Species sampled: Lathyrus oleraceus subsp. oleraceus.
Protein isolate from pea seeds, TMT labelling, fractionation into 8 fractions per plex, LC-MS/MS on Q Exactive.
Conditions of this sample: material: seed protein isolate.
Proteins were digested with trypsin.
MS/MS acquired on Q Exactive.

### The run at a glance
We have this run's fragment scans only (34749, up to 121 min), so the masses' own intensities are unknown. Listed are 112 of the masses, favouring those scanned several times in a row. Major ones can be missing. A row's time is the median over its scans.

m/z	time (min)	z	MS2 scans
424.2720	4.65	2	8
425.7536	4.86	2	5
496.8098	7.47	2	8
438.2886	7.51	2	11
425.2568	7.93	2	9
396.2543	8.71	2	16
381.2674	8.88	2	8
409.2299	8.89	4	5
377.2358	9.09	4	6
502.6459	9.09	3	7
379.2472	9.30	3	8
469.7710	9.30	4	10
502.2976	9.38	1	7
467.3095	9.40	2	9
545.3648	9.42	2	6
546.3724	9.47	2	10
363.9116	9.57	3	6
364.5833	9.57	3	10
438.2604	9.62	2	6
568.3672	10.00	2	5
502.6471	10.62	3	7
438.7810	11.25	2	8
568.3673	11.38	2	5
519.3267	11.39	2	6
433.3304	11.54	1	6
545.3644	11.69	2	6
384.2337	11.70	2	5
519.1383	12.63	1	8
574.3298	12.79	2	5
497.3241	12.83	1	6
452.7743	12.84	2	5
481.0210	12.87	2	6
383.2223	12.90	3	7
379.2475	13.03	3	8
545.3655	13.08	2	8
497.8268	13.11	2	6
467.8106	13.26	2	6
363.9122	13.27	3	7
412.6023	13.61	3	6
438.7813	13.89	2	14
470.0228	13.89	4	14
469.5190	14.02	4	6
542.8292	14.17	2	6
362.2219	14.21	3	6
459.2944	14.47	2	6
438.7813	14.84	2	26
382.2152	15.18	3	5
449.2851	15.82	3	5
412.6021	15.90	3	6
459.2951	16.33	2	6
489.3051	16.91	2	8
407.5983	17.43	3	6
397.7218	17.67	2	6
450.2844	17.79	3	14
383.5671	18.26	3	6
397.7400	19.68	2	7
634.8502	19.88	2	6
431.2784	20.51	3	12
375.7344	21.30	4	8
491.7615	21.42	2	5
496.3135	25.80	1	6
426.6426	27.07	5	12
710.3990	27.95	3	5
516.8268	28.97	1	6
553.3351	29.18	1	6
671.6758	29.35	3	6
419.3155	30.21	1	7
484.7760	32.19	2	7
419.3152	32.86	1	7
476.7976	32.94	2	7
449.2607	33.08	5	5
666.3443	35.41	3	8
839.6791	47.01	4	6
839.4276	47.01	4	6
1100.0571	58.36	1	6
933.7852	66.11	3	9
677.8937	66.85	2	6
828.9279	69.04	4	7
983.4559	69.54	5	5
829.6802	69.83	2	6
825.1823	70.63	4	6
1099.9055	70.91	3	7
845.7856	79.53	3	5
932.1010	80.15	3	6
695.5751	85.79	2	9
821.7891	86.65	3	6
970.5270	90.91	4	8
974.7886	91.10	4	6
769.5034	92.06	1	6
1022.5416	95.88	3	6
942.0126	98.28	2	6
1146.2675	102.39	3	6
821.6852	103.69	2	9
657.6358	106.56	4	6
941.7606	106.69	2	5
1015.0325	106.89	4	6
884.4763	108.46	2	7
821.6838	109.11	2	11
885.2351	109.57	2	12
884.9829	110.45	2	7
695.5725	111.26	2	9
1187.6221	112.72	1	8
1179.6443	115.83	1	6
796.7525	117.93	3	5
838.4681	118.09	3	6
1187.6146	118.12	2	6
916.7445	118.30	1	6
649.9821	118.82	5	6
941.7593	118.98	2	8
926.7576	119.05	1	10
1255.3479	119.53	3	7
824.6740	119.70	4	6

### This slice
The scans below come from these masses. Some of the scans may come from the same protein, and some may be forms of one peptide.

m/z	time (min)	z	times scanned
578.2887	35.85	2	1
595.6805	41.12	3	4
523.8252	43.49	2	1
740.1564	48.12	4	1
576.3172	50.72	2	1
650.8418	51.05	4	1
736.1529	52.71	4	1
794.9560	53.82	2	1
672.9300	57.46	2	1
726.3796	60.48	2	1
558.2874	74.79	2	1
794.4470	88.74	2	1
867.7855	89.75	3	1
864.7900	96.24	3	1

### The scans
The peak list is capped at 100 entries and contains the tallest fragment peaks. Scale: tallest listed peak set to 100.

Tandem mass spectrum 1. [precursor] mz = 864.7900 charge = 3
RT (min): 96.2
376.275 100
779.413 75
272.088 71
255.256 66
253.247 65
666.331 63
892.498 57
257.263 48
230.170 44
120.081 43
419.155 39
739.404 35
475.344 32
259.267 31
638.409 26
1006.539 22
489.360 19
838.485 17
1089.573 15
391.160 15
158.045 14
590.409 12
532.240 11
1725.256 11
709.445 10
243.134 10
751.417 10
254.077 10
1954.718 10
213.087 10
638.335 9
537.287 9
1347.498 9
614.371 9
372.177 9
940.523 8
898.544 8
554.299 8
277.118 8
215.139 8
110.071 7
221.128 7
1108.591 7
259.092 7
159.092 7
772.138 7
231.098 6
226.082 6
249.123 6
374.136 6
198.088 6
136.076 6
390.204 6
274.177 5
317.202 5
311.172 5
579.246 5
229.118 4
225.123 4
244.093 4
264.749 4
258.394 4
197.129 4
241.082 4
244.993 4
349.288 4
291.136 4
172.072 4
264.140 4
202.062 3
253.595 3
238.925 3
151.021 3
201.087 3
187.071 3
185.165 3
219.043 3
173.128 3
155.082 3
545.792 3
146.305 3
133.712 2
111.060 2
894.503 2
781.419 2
Peak labels:
376.275  y1+ +K(tmt)
475.344  y2+ +V
638.409  y3+ +Y
709.445  y4+ +A
838.485  y5+ +E
317.202  b1+ +(tmt)-S
537.287  b3+ +YG
666.331  b4+ +E
779.413  b5+ +I
892.498  b6+ +I
1006.539  b7+ +N
1089.573  b8-H2O+
638.335  a4+
751.417  a5+
372.177  int. EEL
120.081  F immonium
136.076  Y immonium
230.170  whole tag
Sequence: (tmt)-SYGEIINTFEELEEAYVK(tmt)
Match confidence: 99%
Source protein: Glycosyltransferase (KIW84_030135, A0A9D4XNS6)

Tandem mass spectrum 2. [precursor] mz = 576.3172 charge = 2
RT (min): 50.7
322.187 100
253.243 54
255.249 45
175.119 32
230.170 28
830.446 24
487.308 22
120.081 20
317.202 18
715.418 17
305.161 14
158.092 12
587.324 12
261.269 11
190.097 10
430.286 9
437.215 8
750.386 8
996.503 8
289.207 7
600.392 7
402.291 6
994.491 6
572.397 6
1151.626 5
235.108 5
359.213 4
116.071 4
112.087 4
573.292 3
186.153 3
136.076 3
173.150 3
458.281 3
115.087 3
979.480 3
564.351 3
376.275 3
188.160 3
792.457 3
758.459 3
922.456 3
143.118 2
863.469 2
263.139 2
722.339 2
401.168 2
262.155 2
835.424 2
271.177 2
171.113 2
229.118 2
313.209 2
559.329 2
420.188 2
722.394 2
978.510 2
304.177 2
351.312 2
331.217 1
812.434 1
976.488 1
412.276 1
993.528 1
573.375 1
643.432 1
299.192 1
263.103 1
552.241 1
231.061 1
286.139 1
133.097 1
Peak labels:
175.119  y1+ +R
322.187  y2+ +F
437.215  y3+ +D
552.241  y4+ +D
835.424  y7+ +LGI
317.202  b1+ +(tmt)-S
430.286  b2+ +L
487.308  b3+ +G
600.392  b4+ +I
715.418  b5+ +D
830.446  b6+ +D
158.092  y1-NH3+
304.177  y2-H2O+
305.161  y2-NH3+
420.188  y3-NH3+
412.276  b2-H2O+
812.434  b6-H2O+
289.207  a1+
402.291  a2+
572.397  a4+
1151.626  precursor+
143.118  int. LG-CO
171.113  int. LG
229.118  int. ID
231.061  int. DD
235.108  int. DF-CO
263.103  int. DF
286.139  int. GID
401.168  int. GIDD
112.087  R-NH3 immonium
120.081  F immonium
230.170  whole tag
Sequence: (tmt)-SLGIDDFR
Match confidence: 99%
Source protein: dihydropyrimidinase (KIW84_020585, A0A9D4Y6S0)

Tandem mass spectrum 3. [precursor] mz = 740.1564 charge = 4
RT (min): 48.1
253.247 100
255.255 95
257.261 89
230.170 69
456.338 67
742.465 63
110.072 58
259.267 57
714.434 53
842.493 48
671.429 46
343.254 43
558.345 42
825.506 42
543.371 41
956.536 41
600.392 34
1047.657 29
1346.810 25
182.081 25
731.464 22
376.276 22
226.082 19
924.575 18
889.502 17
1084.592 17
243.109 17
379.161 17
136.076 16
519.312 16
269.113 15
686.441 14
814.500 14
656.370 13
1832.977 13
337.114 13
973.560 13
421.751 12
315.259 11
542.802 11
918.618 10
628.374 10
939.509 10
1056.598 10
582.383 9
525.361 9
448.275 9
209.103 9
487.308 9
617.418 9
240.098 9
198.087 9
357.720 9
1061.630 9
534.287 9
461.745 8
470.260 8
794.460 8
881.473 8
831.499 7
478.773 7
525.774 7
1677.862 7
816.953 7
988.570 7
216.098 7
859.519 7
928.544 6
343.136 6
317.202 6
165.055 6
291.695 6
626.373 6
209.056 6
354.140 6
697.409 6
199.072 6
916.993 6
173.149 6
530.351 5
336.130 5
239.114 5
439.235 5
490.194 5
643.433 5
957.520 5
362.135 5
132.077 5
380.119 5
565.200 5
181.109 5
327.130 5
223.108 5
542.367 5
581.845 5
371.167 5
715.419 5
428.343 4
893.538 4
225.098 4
Peak labels:
376.276  y1+ +K(tmt)
918.618  y4+ +GQK(tmt)
1047.657  y5+ +E
581.845  y6++ +D
1346.810  y8+ +AI
816.953  y11++ +NGD
881.473  y12++ +E
1832.977  y13+ +A
916.993  y13++
317.202  b1+ +(tmt)-S
487.308  b3+ +LG
558.345  b4+ +A
671.429  b5+ +L
742.465  b6+ +A
889.502  b7+ +M(ox)
988.570  b8+ +V
825.506  b7-CH4SO+
924.575  b8-CH4SO+
1061.630  b9-CH4SO+
530.351  a4+
643.433  a5+
110.072  H immonium
230.170  whole tag
Sequence: (tmt)-SLGALAM(ox)VHAENGDAIDEGQK(tmt)K(tmt)
Match confidence: 99%
Source protein: dihydropyrimidinase (KIW84_020585, A0A9D4Y6S0)

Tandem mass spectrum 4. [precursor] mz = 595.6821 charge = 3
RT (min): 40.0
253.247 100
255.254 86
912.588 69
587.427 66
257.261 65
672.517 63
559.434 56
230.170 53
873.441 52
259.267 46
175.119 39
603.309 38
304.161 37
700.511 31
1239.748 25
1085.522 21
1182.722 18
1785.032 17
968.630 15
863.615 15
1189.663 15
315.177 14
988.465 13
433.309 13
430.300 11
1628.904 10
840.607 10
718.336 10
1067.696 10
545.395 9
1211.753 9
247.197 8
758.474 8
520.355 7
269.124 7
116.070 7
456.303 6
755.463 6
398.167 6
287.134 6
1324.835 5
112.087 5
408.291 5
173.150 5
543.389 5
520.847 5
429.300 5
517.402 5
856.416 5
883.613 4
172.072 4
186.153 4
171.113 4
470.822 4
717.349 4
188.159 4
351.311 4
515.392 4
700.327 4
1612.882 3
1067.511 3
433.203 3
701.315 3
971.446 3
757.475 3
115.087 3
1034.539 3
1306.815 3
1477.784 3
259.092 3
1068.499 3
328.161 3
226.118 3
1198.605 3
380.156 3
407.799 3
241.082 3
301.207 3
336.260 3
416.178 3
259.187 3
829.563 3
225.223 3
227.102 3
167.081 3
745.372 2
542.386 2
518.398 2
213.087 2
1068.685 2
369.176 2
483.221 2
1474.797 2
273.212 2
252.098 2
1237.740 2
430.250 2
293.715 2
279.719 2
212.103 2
Peak labels:
175.119  y1+ +R
304.161  y2+ +E
433.203  y3+ +E
603.309  y5+ +GI
718.336  y6+ +N(deam)
988.465  y9+ +NGV
1085.522  y10+ +P
1198.605  y11+ +I
587.427  b1+ +(tmt)-K(tmt)
700.511  b2+ +I
456.303  b4++ +PN
968.630  b5+ +G
1067.696  b6+ +V
1182.722  b7+ +N(deam)
1239.748  b8+ +G
287.134  y2-NH3+
416.178  y3-NH3+
700.327  y6-H2O+
701.315  y6-NH3+
856.416  y8-H2O+
971.446  y9-NH3+
1067.511  y10-H2O+
1068.499  y10-NH3+
559.434  a1+
672.517  a2+
1211.753  a8+
1785.032  precursor+
269.124  int. PNG
483.221  int. PNGVN(deam)
112.087  R-NH3 immonium
230.170  whole tag
Sequence: (tmt)-K(tmt)IPNGVN(deam)GIEER
Match confidence: 70%
Lower-ranked matches: (tmt)-K(tmt)IPN(deam)GVNGIEER 30%
Source protein: dihydropyrimidinase (KIW84_020585, A0A9D4Y6S0)

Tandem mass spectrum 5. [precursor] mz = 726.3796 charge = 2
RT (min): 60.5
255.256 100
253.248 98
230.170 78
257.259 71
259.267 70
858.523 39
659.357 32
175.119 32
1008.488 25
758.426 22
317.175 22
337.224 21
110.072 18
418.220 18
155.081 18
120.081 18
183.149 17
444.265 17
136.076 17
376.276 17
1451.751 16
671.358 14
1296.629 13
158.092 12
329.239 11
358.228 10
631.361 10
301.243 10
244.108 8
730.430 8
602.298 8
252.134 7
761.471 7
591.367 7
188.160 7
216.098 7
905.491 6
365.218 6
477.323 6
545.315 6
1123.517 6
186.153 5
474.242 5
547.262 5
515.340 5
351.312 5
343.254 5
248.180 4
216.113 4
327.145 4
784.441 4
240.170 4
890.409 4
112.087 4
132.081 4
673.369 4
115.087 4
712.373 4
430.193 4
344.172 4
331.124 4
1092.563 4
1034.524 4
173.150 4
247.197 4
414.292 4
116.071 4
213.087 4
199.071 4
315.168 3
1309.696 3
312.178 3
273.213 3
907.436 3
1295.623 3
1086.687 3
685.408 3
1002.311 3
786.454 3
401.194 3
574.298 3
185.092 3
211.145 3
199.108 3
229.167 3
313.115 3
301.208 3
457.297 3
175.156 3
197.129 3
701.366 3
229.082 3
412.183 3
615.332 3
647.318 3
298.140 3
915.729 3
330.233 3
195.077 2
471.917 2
Peak labels:
175.119  y1+ +R
418.220  y3+ +GW
547.262  y4+ +E
907.436  y7+ +NVF
1008.488  y8+ +T
1123.517  y9+ +D
329.239  b1+ +(tmt)-V
444.265  b2+ +D
545.315  b3+ +T
659.357  b4+ +N
758.426  b5+ +V
905.491  b6+ +F
158.092  y1-NH3+
344.172  y2-NH3+
401.194  y3-NH3+
890.409  y7-NH3+
301.243  a1+
631.361  a4+
730.430  a5+
1451.751  precursor+
313.115  int. DTN-H2O
315.168  int. TNV
331.124  int. DTN
430.193  int. DTNV
112.087  R-NH3 immonium
120.081  F immonium
230.170  whole tag
Sequence: (tmt)-VDTNVFEGWR
Match confidence: 99%
Source protein: dihydropyrimidinase (KIW84_020585, A0A9D4Y6S0)

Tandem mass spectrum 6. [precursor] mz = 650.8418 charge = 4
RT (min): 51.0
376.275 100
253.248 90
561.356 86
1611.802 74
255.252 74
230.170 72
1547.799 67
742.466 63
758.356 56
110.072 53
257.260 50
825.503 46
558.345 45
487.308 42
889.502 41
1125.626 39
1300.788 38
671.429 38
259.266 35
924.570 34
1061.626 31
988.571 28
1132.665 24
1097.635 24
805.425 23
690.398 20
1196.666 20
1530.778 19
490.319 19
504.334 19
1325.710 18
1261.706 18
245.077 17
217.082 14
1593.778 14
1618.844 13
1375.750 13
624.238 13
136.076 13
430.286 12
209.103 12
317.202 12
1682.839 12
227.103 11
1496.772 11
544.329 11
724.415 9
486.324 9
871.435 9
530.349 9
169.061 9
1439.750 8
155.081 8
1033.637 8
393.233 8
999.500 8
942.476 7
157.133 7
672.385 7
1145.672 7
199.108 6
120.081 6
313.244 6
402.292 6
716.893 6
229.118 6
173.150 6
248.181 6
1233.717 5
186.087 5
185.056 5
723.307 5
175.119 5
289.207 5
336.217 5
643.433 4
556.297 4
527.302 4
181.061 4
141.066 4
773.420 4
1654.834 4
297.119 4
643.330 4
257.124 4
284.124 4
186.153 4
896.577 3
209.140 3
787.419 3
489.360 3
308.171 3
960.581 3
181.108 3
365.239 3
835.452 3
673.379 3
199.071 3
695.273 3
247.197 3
Relative to scan 3, the neutral mass is about 357.26 Da lighter. The peaks in common include that scan's b1+, b3+, b4+, b5+, b6+, b7+, b8+ and y1+. Moved by the same mass: scan 3's y4+ to 561.356 (y3+ here), y5+ to 690.398 (y4+ here).
Peak labels:
376.275  y1+ +K(tmt)
504.334  y2+ +Q
561.356  y3+ +G
690.398  y4+ +E
805.425  y5+ +D
317.202  b1+ +(tmt)-S
430.286  b2+ +L
487.308  b3+ +G
558.345  b4+ +A
671.429  b5+ +L
742.466  b6+ +A
889.502  b7+ +M(ox)
988.571  b8+ +V
1125.626  b9+ +H
1196.666  b10+ +A
1325.710  b11+ +E
1439.750  b12+ +N
1496.772  b13+ +G
1611.802  b14+ +D
1682.839  b15+ +A
486.324  y2-H2O+
544.329  y3-NH3+
672.385  y4-H2O+
787.419  y5-H2O+
825.503  b7-CH4SO+
924.570  b8-CH4SO+
1061.626  b9-CH4SO+
1132.665  b10-CH4SO+
1261.706  b11-CH4SO+
1375.750  b12-CH4SO+
1547.799  b14-CH4SO+
1593.778  b14-H2O+
1618.844  b15-CH4SO+
289.207  a1+
402.292  a2+
530.349  a4+
643.433  a5+
960.581  a8+
1097.635  a9+
1654.834  a15+
181.108  int. HA-CO
186.087  int. GQ
209.103  int. HA
217.082  int. DE-CO
229.118  int. ID
245.077  int. DE
308.171  int. VHA
110.072  H immonium
230.170  whole tag
Sequence: (tmt)-SLGALAM(ox)VHAENGDAIDEGQK(tmt)
Match confidence: 99%
Source protein: dihydropyrimidinase (KIW84_020585, A0A9D4Y6S0)

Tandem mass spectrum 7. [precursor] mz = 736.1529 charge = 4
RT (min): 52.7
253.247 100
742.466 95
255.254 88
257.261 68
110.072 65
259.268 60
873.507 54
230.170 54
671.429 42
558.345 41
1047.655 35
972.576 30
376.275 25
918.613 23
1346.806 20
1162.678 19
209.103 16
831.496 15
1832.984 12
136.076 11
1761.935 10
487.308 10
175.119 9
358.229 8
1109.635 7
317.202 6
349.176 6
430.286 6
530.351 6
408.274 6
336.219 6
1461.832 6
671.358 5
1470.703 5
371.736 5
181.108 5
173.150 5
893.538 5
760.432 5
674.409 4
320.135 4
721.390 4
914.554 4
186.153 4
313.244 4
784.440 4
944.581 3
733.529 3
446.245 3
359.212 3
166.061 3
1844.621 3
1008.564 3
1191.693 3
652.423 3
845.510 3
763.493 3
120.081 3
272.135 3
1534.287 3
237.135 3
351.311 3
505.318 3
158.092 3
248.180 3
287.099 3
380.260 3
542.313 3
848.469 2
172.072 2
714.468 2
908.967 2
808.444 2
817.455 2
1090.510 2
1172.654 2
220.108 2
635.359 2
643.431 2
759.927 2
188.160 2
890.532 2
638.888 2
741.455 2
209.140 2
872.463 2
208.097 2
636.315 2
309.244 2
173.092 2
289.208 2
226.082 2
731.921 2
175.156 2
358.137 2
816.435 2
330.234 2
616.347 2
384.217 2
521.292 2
Compared with scan 3, the neutral mass is about 16.01 Da lighter. Shared peaks include that scan's b4+, b5+, b6+, y1+, y4+, y5+, y8+ and y13+. Shifted by that mass: that scan's b7+ to 873.507, b8+ to 972.576.
Peak labels:
376.275  y1+ +K(tmt)
733.529  y2+ +K(tmt)
918.613  y4+ +GQ
1047.655  y5+ +E
1162.678  y6+ +D
1346.806  y8+ +AI
1461.832  y9+ +D
759.927  y10++ +G
1761.935  y12+ +EN
1832.984  y13+ +A
317.202  b1+ +(tmt)-S
430.286  b2+ +L
487.308  b3+ +G
558.345  b4+ +A
671.429  b5+ +L
742.466  b6+ +A
873.507  b7+ +M
972.576  b8+ +V
1109.635  b9+ +H
808.444  y11-NH3++
872.463  y12-H2O++
289.208  a1+
530.351  a4+
643.431  a5+
714.468  a6+
845.510  a7+
944.581  a8+
172.072  int. NG
181.108  int. HA-CO
209.103  int. HA
209.140  int. VH-CO
237.135  int. VH
287.099  int. NGD
358.137  int. NGDA
110.072  H immonium
230.170  whole tag
Sequence: (tmt)-SLGALAMVHAENGDAIDEGQK(tmt)K(tmt)
Match confidence: 90%
Source protein: dihydropyrimidinase (KIW84_020585, A0A9D4Y6S0)

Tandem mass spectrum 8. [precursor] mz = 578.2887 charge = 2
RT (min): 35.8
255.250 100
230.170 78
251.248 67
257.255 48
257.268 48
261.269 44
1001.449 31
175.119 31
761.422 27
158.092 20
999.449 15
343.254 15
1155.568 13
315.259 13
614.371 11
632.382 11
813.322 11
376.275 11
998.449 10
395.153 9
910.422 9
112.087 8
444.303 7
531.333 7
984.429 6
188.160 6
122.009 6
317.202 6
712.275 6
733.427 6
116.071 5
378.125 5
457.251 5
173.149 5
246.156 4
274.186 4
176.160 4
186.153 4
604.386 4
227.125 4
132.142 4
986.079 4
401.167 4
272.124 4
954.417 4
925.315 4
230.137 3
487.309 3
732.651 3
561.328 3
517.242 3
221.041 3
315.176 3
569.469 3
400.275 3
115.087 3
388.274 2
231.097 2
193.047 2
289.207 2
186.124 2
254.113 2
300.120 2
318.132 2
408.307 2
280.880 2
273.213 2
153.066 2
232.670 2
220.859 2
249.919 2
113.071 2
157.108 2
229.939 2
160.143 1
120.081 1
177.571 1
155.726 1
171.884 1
Peak labels:
175.119  y1+ +R
246.156  y2+ +A
395.153  y3+ +C[+45.9877]
712.275  y6+ +STE
813.322  y7+ +T
343.254  b1+ +[+229.1629]-L
444.303  b2+ +T
531.333  b3+ +S
632.382  b4+ +T
761.422  b5+ +E
910.422  b6+ +C[+45.9877]
157.108  y1-H2O+
158.092  y1-NH3+
378.125  y3-NH3+
614.371  b4-H2O+
315.259  a1+
604.386  a4+
733.427  a5+
1155.568  precursor+
300.120  int. STE-H2O
318.132  int. STE
112.087  R-NH3 immonium
230.170  whole tag
Sequence: [+229.1629]-LTSTEC[+45.9877]AR
Match confidence: 90%
Source protein: dihydropyrimidinase (KIW84_020585, A0A9D4Y6S0)

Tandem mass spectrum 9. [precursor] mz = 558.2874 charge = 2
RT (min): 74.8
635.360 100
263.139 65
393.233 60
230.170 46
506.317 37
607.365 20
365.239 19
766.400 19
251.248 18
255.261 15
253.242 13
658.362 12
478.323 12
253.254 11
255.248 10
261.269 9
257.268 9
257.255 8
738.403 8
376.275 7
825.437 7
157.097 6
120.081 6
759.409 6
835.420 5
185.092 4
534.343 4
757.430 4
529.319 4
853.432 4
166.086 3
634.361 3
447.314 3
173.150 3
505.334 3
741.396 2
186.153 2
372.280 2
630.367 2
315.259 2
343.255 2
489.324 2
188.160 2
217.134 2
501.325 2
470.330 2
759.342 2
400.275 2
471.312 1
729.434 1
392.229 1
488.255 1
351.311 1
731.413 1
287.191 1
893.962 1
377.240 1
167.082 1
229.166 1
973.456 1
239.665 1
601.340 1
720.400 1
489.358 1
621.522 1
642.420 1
Peak labels:
166.086  y1+ +F
263.139  y2+ +P
393.233  b1+ +(tmt)-Y
506.317  b2+ +I
635.360  b3+ +E
766.400  b4+ +M
853.432  b5+ +S
835.420  b5-H2O+
365.239  a1+
478.323  a2+
607.365  a3+
738.403  a4+
825.437  a5+
157.097  int. SP-CO
167.082  int. SP-H2O
185.092  int. SP
120.081  F immonium
230.170  whole tag
Sequence: (tmt)-YIEMSPF
Match confidence: 95%
Source protein: dihydropyrimidinase (KIW84_020585, A0A9D4Y6S0)

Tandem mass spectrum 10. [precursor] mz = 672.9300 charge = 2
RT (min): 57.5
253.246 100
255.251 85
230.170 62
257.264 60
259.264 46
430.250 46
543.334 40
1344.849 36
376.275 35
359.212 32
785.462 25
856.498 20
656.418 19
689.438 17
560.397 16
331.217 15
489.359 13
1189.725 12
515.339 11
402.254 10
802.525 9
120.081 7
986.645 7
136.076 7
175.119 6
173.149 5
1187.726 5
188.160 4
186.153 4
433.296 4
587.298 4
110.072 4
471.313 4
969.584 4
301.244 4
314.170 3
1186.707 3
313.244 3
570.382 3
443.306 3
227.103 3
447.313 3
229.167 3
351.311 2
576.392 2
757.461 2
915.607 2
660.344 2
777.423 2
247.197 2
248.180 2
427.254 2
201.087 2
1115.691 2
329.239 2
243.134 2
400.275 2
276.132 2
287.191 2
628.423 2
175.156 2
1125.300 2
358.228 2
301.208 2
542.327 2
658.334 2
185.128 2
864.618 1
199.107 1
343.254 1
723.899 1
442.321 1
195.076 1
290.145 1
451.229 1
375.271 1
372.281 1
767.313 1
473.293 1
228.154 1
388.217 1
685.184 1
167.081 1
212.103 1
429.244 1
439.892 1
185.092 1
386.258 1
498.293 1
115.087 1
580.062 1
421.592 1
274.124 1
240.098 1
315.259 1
Peak labels:
376.275  y1+ +K(tmt)
489.359  y2+ +I
560.397  y3+ +A
689.438  y4+ +E
802.525  y5+ +I
915.607  y6+ +I
986.645  y7+ +A
359.212  b1+ +(tmt)-E
430.250  b2+ +A
543.334  b3+ +I
656.418  b4+ +I
785.462  b5+ +E
856.498  b6+ +A
969.584  b7+ +I
331.217  a1+
402.254  a2+
515.339  a3+
628.423  a4+
757.461  a5+
1344.849  precursor+
314.170  int. IEA
427.254  int. AIIE
230.170  whole tag
Sequence: (tmt)-EAIIEAIK(tmt)
Match confidence: 99%
Source protein: NADP-dependent oxidoreductase domain-containing protein (KIW84_020077, A0A9D4Y8Q0)

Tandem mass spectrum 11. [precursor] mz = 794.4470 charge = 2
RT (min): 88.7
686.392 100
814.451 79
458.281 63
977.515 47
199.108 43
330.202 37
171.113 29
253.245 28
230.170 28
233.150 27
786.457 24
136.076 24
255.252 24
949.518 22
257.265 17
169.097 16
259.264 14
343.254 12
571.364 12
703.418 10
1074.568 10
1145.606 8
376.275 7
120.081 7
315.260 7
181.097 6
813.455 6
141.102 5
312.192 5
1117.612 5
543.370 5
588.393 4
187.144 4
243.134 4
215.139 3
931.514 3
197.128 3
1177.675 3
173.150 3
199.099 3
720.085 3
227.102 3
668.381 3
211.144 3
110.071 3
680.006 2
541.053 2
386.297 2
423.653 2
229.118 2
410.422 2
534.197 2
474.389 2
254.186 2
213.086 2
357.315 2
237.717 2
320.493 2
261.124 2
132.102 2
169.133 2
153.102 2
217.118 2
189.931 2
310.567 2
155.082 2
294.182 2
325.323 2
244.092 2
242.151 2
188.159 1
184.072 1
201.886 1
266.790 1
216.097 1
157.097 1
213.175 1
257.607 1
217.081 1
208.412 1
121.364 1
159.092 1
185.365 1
Peak labels: no assignments
Sequence: no reliable match

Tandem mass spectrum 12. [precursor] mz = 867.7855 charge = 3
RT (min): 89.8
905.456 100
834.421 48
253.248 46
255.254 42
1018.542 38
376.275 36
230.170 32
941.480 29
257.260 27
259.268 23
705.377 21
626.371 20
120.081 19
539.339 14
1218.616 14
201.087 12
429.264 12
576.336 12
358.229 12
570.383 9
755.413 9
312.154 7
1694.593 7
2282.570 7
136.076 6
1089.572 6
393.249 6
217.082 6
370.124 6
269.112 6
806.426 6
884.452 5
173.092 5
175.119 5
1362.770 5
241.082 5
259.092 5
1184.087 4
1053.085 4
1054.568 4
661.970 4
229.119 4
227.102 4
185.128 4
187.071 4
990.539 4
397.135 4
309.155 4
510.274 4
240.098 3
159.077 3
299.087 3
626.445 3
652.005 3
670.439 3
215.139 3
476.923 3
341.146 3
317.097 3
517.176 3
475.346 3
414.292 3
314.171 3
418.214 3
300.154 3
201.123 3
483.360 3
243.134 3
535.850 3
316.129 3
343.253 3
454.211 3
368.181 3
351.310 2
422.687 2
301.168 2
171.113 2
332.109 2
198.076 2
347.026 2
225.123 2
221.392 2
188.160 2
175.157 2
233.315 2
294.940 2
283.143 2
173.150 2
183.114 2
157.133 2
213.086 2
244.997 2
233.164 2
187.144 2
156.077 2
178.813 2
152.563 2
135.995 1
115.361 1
Peak labels:
376.275  y1+ +K(tmt)
539.339  y2+ +Y
626.371  y3+ +S
755.413  y4+ +E
884.452  y5+ +E
941.480  y6+ +G
1054.568  y7+ +L
358.229  b1+ +(tmt)-Q
429.264  b2+ +A
576.336  b3+ +F
705.377  b4+ +E
834.421  b5+ +E
905.456  b6+ +A
1018.542  b7+ +I
1089.572  b8+ +A
1218.616  b9+ +E
806.426  a5+
990.539  a7+
157.133  int. AI-CO
159.077  int. GE-CO
171.113  int. LG
173.092  int. EA-CO
185.128  int. AI
187.071  int. GE
187.144  int. TL-CO
201.087  int. EA
201.123  int. LD-CO
215.139  int. TL
217.082  int. DT
225.123  int. EL-H2O
229.119  int. LD
241.082  int. EE-H2O
243.134  int. EL
259.092  int. EE
300.154  int. LGE
314.171  int. EAI
120.081  F immonium
136.076  Y immonium
230.170  whole tag
Sequence: (tmt)-QAFEEAIAELDTLGEESYK(tmt)
Match confidence: 99%
Source protein: 14-3-3-like protein B (KIW84_051569, A0A9D5AG37)

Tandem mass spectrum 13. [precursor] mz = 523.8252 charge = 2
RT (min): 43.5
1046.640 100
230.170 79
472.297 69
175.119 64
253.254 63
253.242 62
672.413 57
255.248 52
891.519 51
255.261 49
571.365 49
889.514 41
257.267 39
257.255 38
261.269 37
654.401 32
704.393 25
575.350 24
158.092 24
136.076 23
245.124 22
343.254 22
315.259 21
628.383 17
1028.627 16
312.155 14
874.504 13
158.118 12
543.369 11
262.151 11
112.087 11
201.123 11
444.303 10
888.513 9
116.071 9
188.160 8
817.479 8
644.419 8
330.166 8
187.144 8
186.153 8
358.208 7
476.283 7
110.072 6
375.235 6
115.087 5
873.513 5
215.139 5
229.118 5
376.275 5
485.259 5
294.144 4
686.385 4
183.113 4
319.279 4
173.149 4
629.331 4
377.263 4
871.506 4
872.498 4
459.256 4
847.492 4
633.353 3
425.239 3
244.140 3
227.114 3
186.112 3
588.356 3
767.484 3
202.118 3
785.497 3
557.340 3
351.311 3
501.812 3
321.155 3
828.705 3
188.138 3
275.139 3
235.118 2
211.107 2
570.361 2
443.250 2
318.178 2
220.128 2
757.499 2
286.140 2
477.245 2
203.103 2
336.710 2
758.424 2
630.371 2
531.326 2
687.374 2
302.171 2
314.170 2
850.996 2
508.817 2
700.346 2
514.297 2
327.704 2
Peak labels:
175.119  y1+ +R
262.151  y2+ +S
375.235  y3+ +I
476.283  y4+ +T
575.350  y5+ +V
704.393  y6+ +E
343.254  b1+ +(tmt)-I
472.297  b2+ +E
571.365  b3+ +V
672.413  b4+ +T
785.497  b5+ +I
158.092  y1-NH3+
244.140  y2-H2O+
245.124  y2-NH3+
358.208  y3-NH3+
459.256  y4-NH3+
557.340  y5-H2O+
686.385  y6-H2O+
654.401  b4-H2O+
767.484  b5-H2O+
315.259  a1+
444.303  a2+
543.369  a3+
644.419  a4+
757.499  a5+
1046.640  precursor+
302.171  int. TIS
312.155  int. EVT-H2O
330.166  int. EVT
443.250  int. EVTI
112.087  R-NH3 immonium
230.170  whole tag
Sequence: (tmt)-IEVTISR
Match confidence: 99%
Source protein: dihydropyrimidinase (KIW84_020585, A0A9D4Y6S0)

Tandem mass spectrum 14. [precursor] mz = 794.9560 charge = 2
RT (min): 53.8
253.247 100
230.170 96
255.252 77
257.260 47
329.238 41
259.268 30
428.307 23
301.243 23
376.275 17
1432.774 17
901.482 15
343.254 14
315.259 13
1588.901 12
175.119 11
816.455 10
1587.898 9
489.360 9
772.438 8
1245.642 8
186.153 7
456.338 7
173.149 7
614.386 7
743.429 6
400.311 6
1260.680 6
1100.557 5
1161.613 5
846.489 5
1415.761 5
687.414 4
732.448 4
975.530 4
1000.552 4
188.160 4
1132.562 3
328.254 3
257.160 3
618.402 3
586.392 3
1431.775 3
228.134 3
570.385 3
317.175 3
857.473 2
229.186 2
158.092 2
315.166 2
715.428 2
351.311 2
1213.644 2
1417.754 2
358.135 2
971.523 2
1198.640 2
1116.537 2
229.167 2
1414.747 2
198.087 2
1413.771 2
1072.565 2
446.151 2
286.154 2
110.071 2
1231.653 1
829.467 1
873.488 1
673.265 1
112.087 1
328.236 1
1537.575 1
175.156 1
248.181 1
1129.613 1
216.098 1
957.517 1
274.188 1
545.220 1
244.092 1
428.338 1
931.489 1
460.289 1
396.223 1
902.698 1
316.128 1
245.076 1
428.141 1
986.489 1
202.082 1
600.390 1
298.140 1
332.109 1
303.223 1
Peak labels:
376.275  y1+ +K(tmt)
489.360  y2+ +L
618.402  y3+ +E
732.448  y4+ +N
846.489  y5+ +N
975.530  y6+ +E
1161.613  y7+ +W
1260.680  y8+ +V
329.238  b1+ +(tmt)-V
428.307  b2+ +V
614.386  b3+ +W
743.429  b4+ +E
857.473  b5+ +N
971.523  b6+ +N
1100.557  b7+ +E
1213.644  b8+ +L
600.390  y3-H2O+
829.467  y5-NH3+
957.517  y6-H2O+
301.243  a1+
400.311  a2+
586.392  a3+
1072.565  a7+
1588.901  precursor+
358.135  int. ENN
230.170  whole tag
Sequence: (tmt)-VVWENNELK(tmt)
Match confidence: 99%
Source protein: dihydropyrimidinase (KIW84_020585, A0A9D4Y6S0)

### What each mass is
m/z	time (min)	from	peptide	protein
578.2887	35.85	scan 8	[+229.1629]-LTSTEC[+45.9877]AR	dihydropyrimidinase (A0A9D4Y6S0)
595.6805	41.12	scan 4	(tmt)-K(tmt)IPNGVN(deam)GIEER (site uncertain)	dihydropyrimidinase (A0A9D4Y6S0)
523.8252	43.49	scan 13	(tmt)-IEVTISR	dihydropyrimidinase (A0A9D4Y6S0)
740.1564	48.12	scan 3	(tmt)-SLGALAM(ox)VHAENGDAIDEGQK(tmt)K(tmt)	dihydropyrimidinase (A0A9D4Y6S0)
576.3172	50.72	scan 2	(tmt)-SLGIDDFR	dihydropyrimidinase (A0A9D4Y6S0)
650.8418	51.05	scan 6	(tmt)-SLGALAM(ox)VHAENGDAIDEGQK(tmt)	dihydropyrimidinase (A0A9D4Y6S0)
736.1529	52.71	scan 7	(tmt)-SLGALAMVHAENGDAIDEGQK(tmt)K(tmt)	dihydropyrimidinase (A0A9D4Y6S0)
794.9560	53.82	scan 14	(tmt)-VVWENNELK(tmt)	dihydropyrimidinase (A0A9D4Y6S0)
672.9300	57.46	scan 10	(tmt)-EAIIEAIK(tmt)	NADP-dependent oxidoreductase domain-containing protein (A0A9D4Y8Q0)
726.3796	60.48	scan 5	(tmt)-VDTNVFEGWR	dihydropyrimidinase (A0A9D4Y6S0)
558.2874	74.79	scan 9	(tmt)-YIEMSPF	dihydropyrimidinase (A0A9D4Y6S0)
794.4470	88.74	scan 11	unassigned	-
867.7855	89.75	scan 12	(tmt)-QAFEEAIAELDTLGEESYK(tmt)	14-3-3-like protein B (A0A9D5AG37)
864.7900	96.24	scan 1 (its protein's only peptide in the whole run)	(tmt)-SYGEIINTFEELEEAYVK(tmt)	Glycosyltransferase (A0A9D4XNS6) (rests on one peptide)

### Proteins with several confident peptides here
- Scans 2, 3, 4, 5, 6, 7, 8, 9, 13 and 14: 9 peptides of dihydropyrimidinase (KIW84_020585, A0A9D4Y6S0). These scans cover residues 230-251, 381-400, 422-429, 468-477, 482-488, 491-499 and 507-513 of its 542 residues.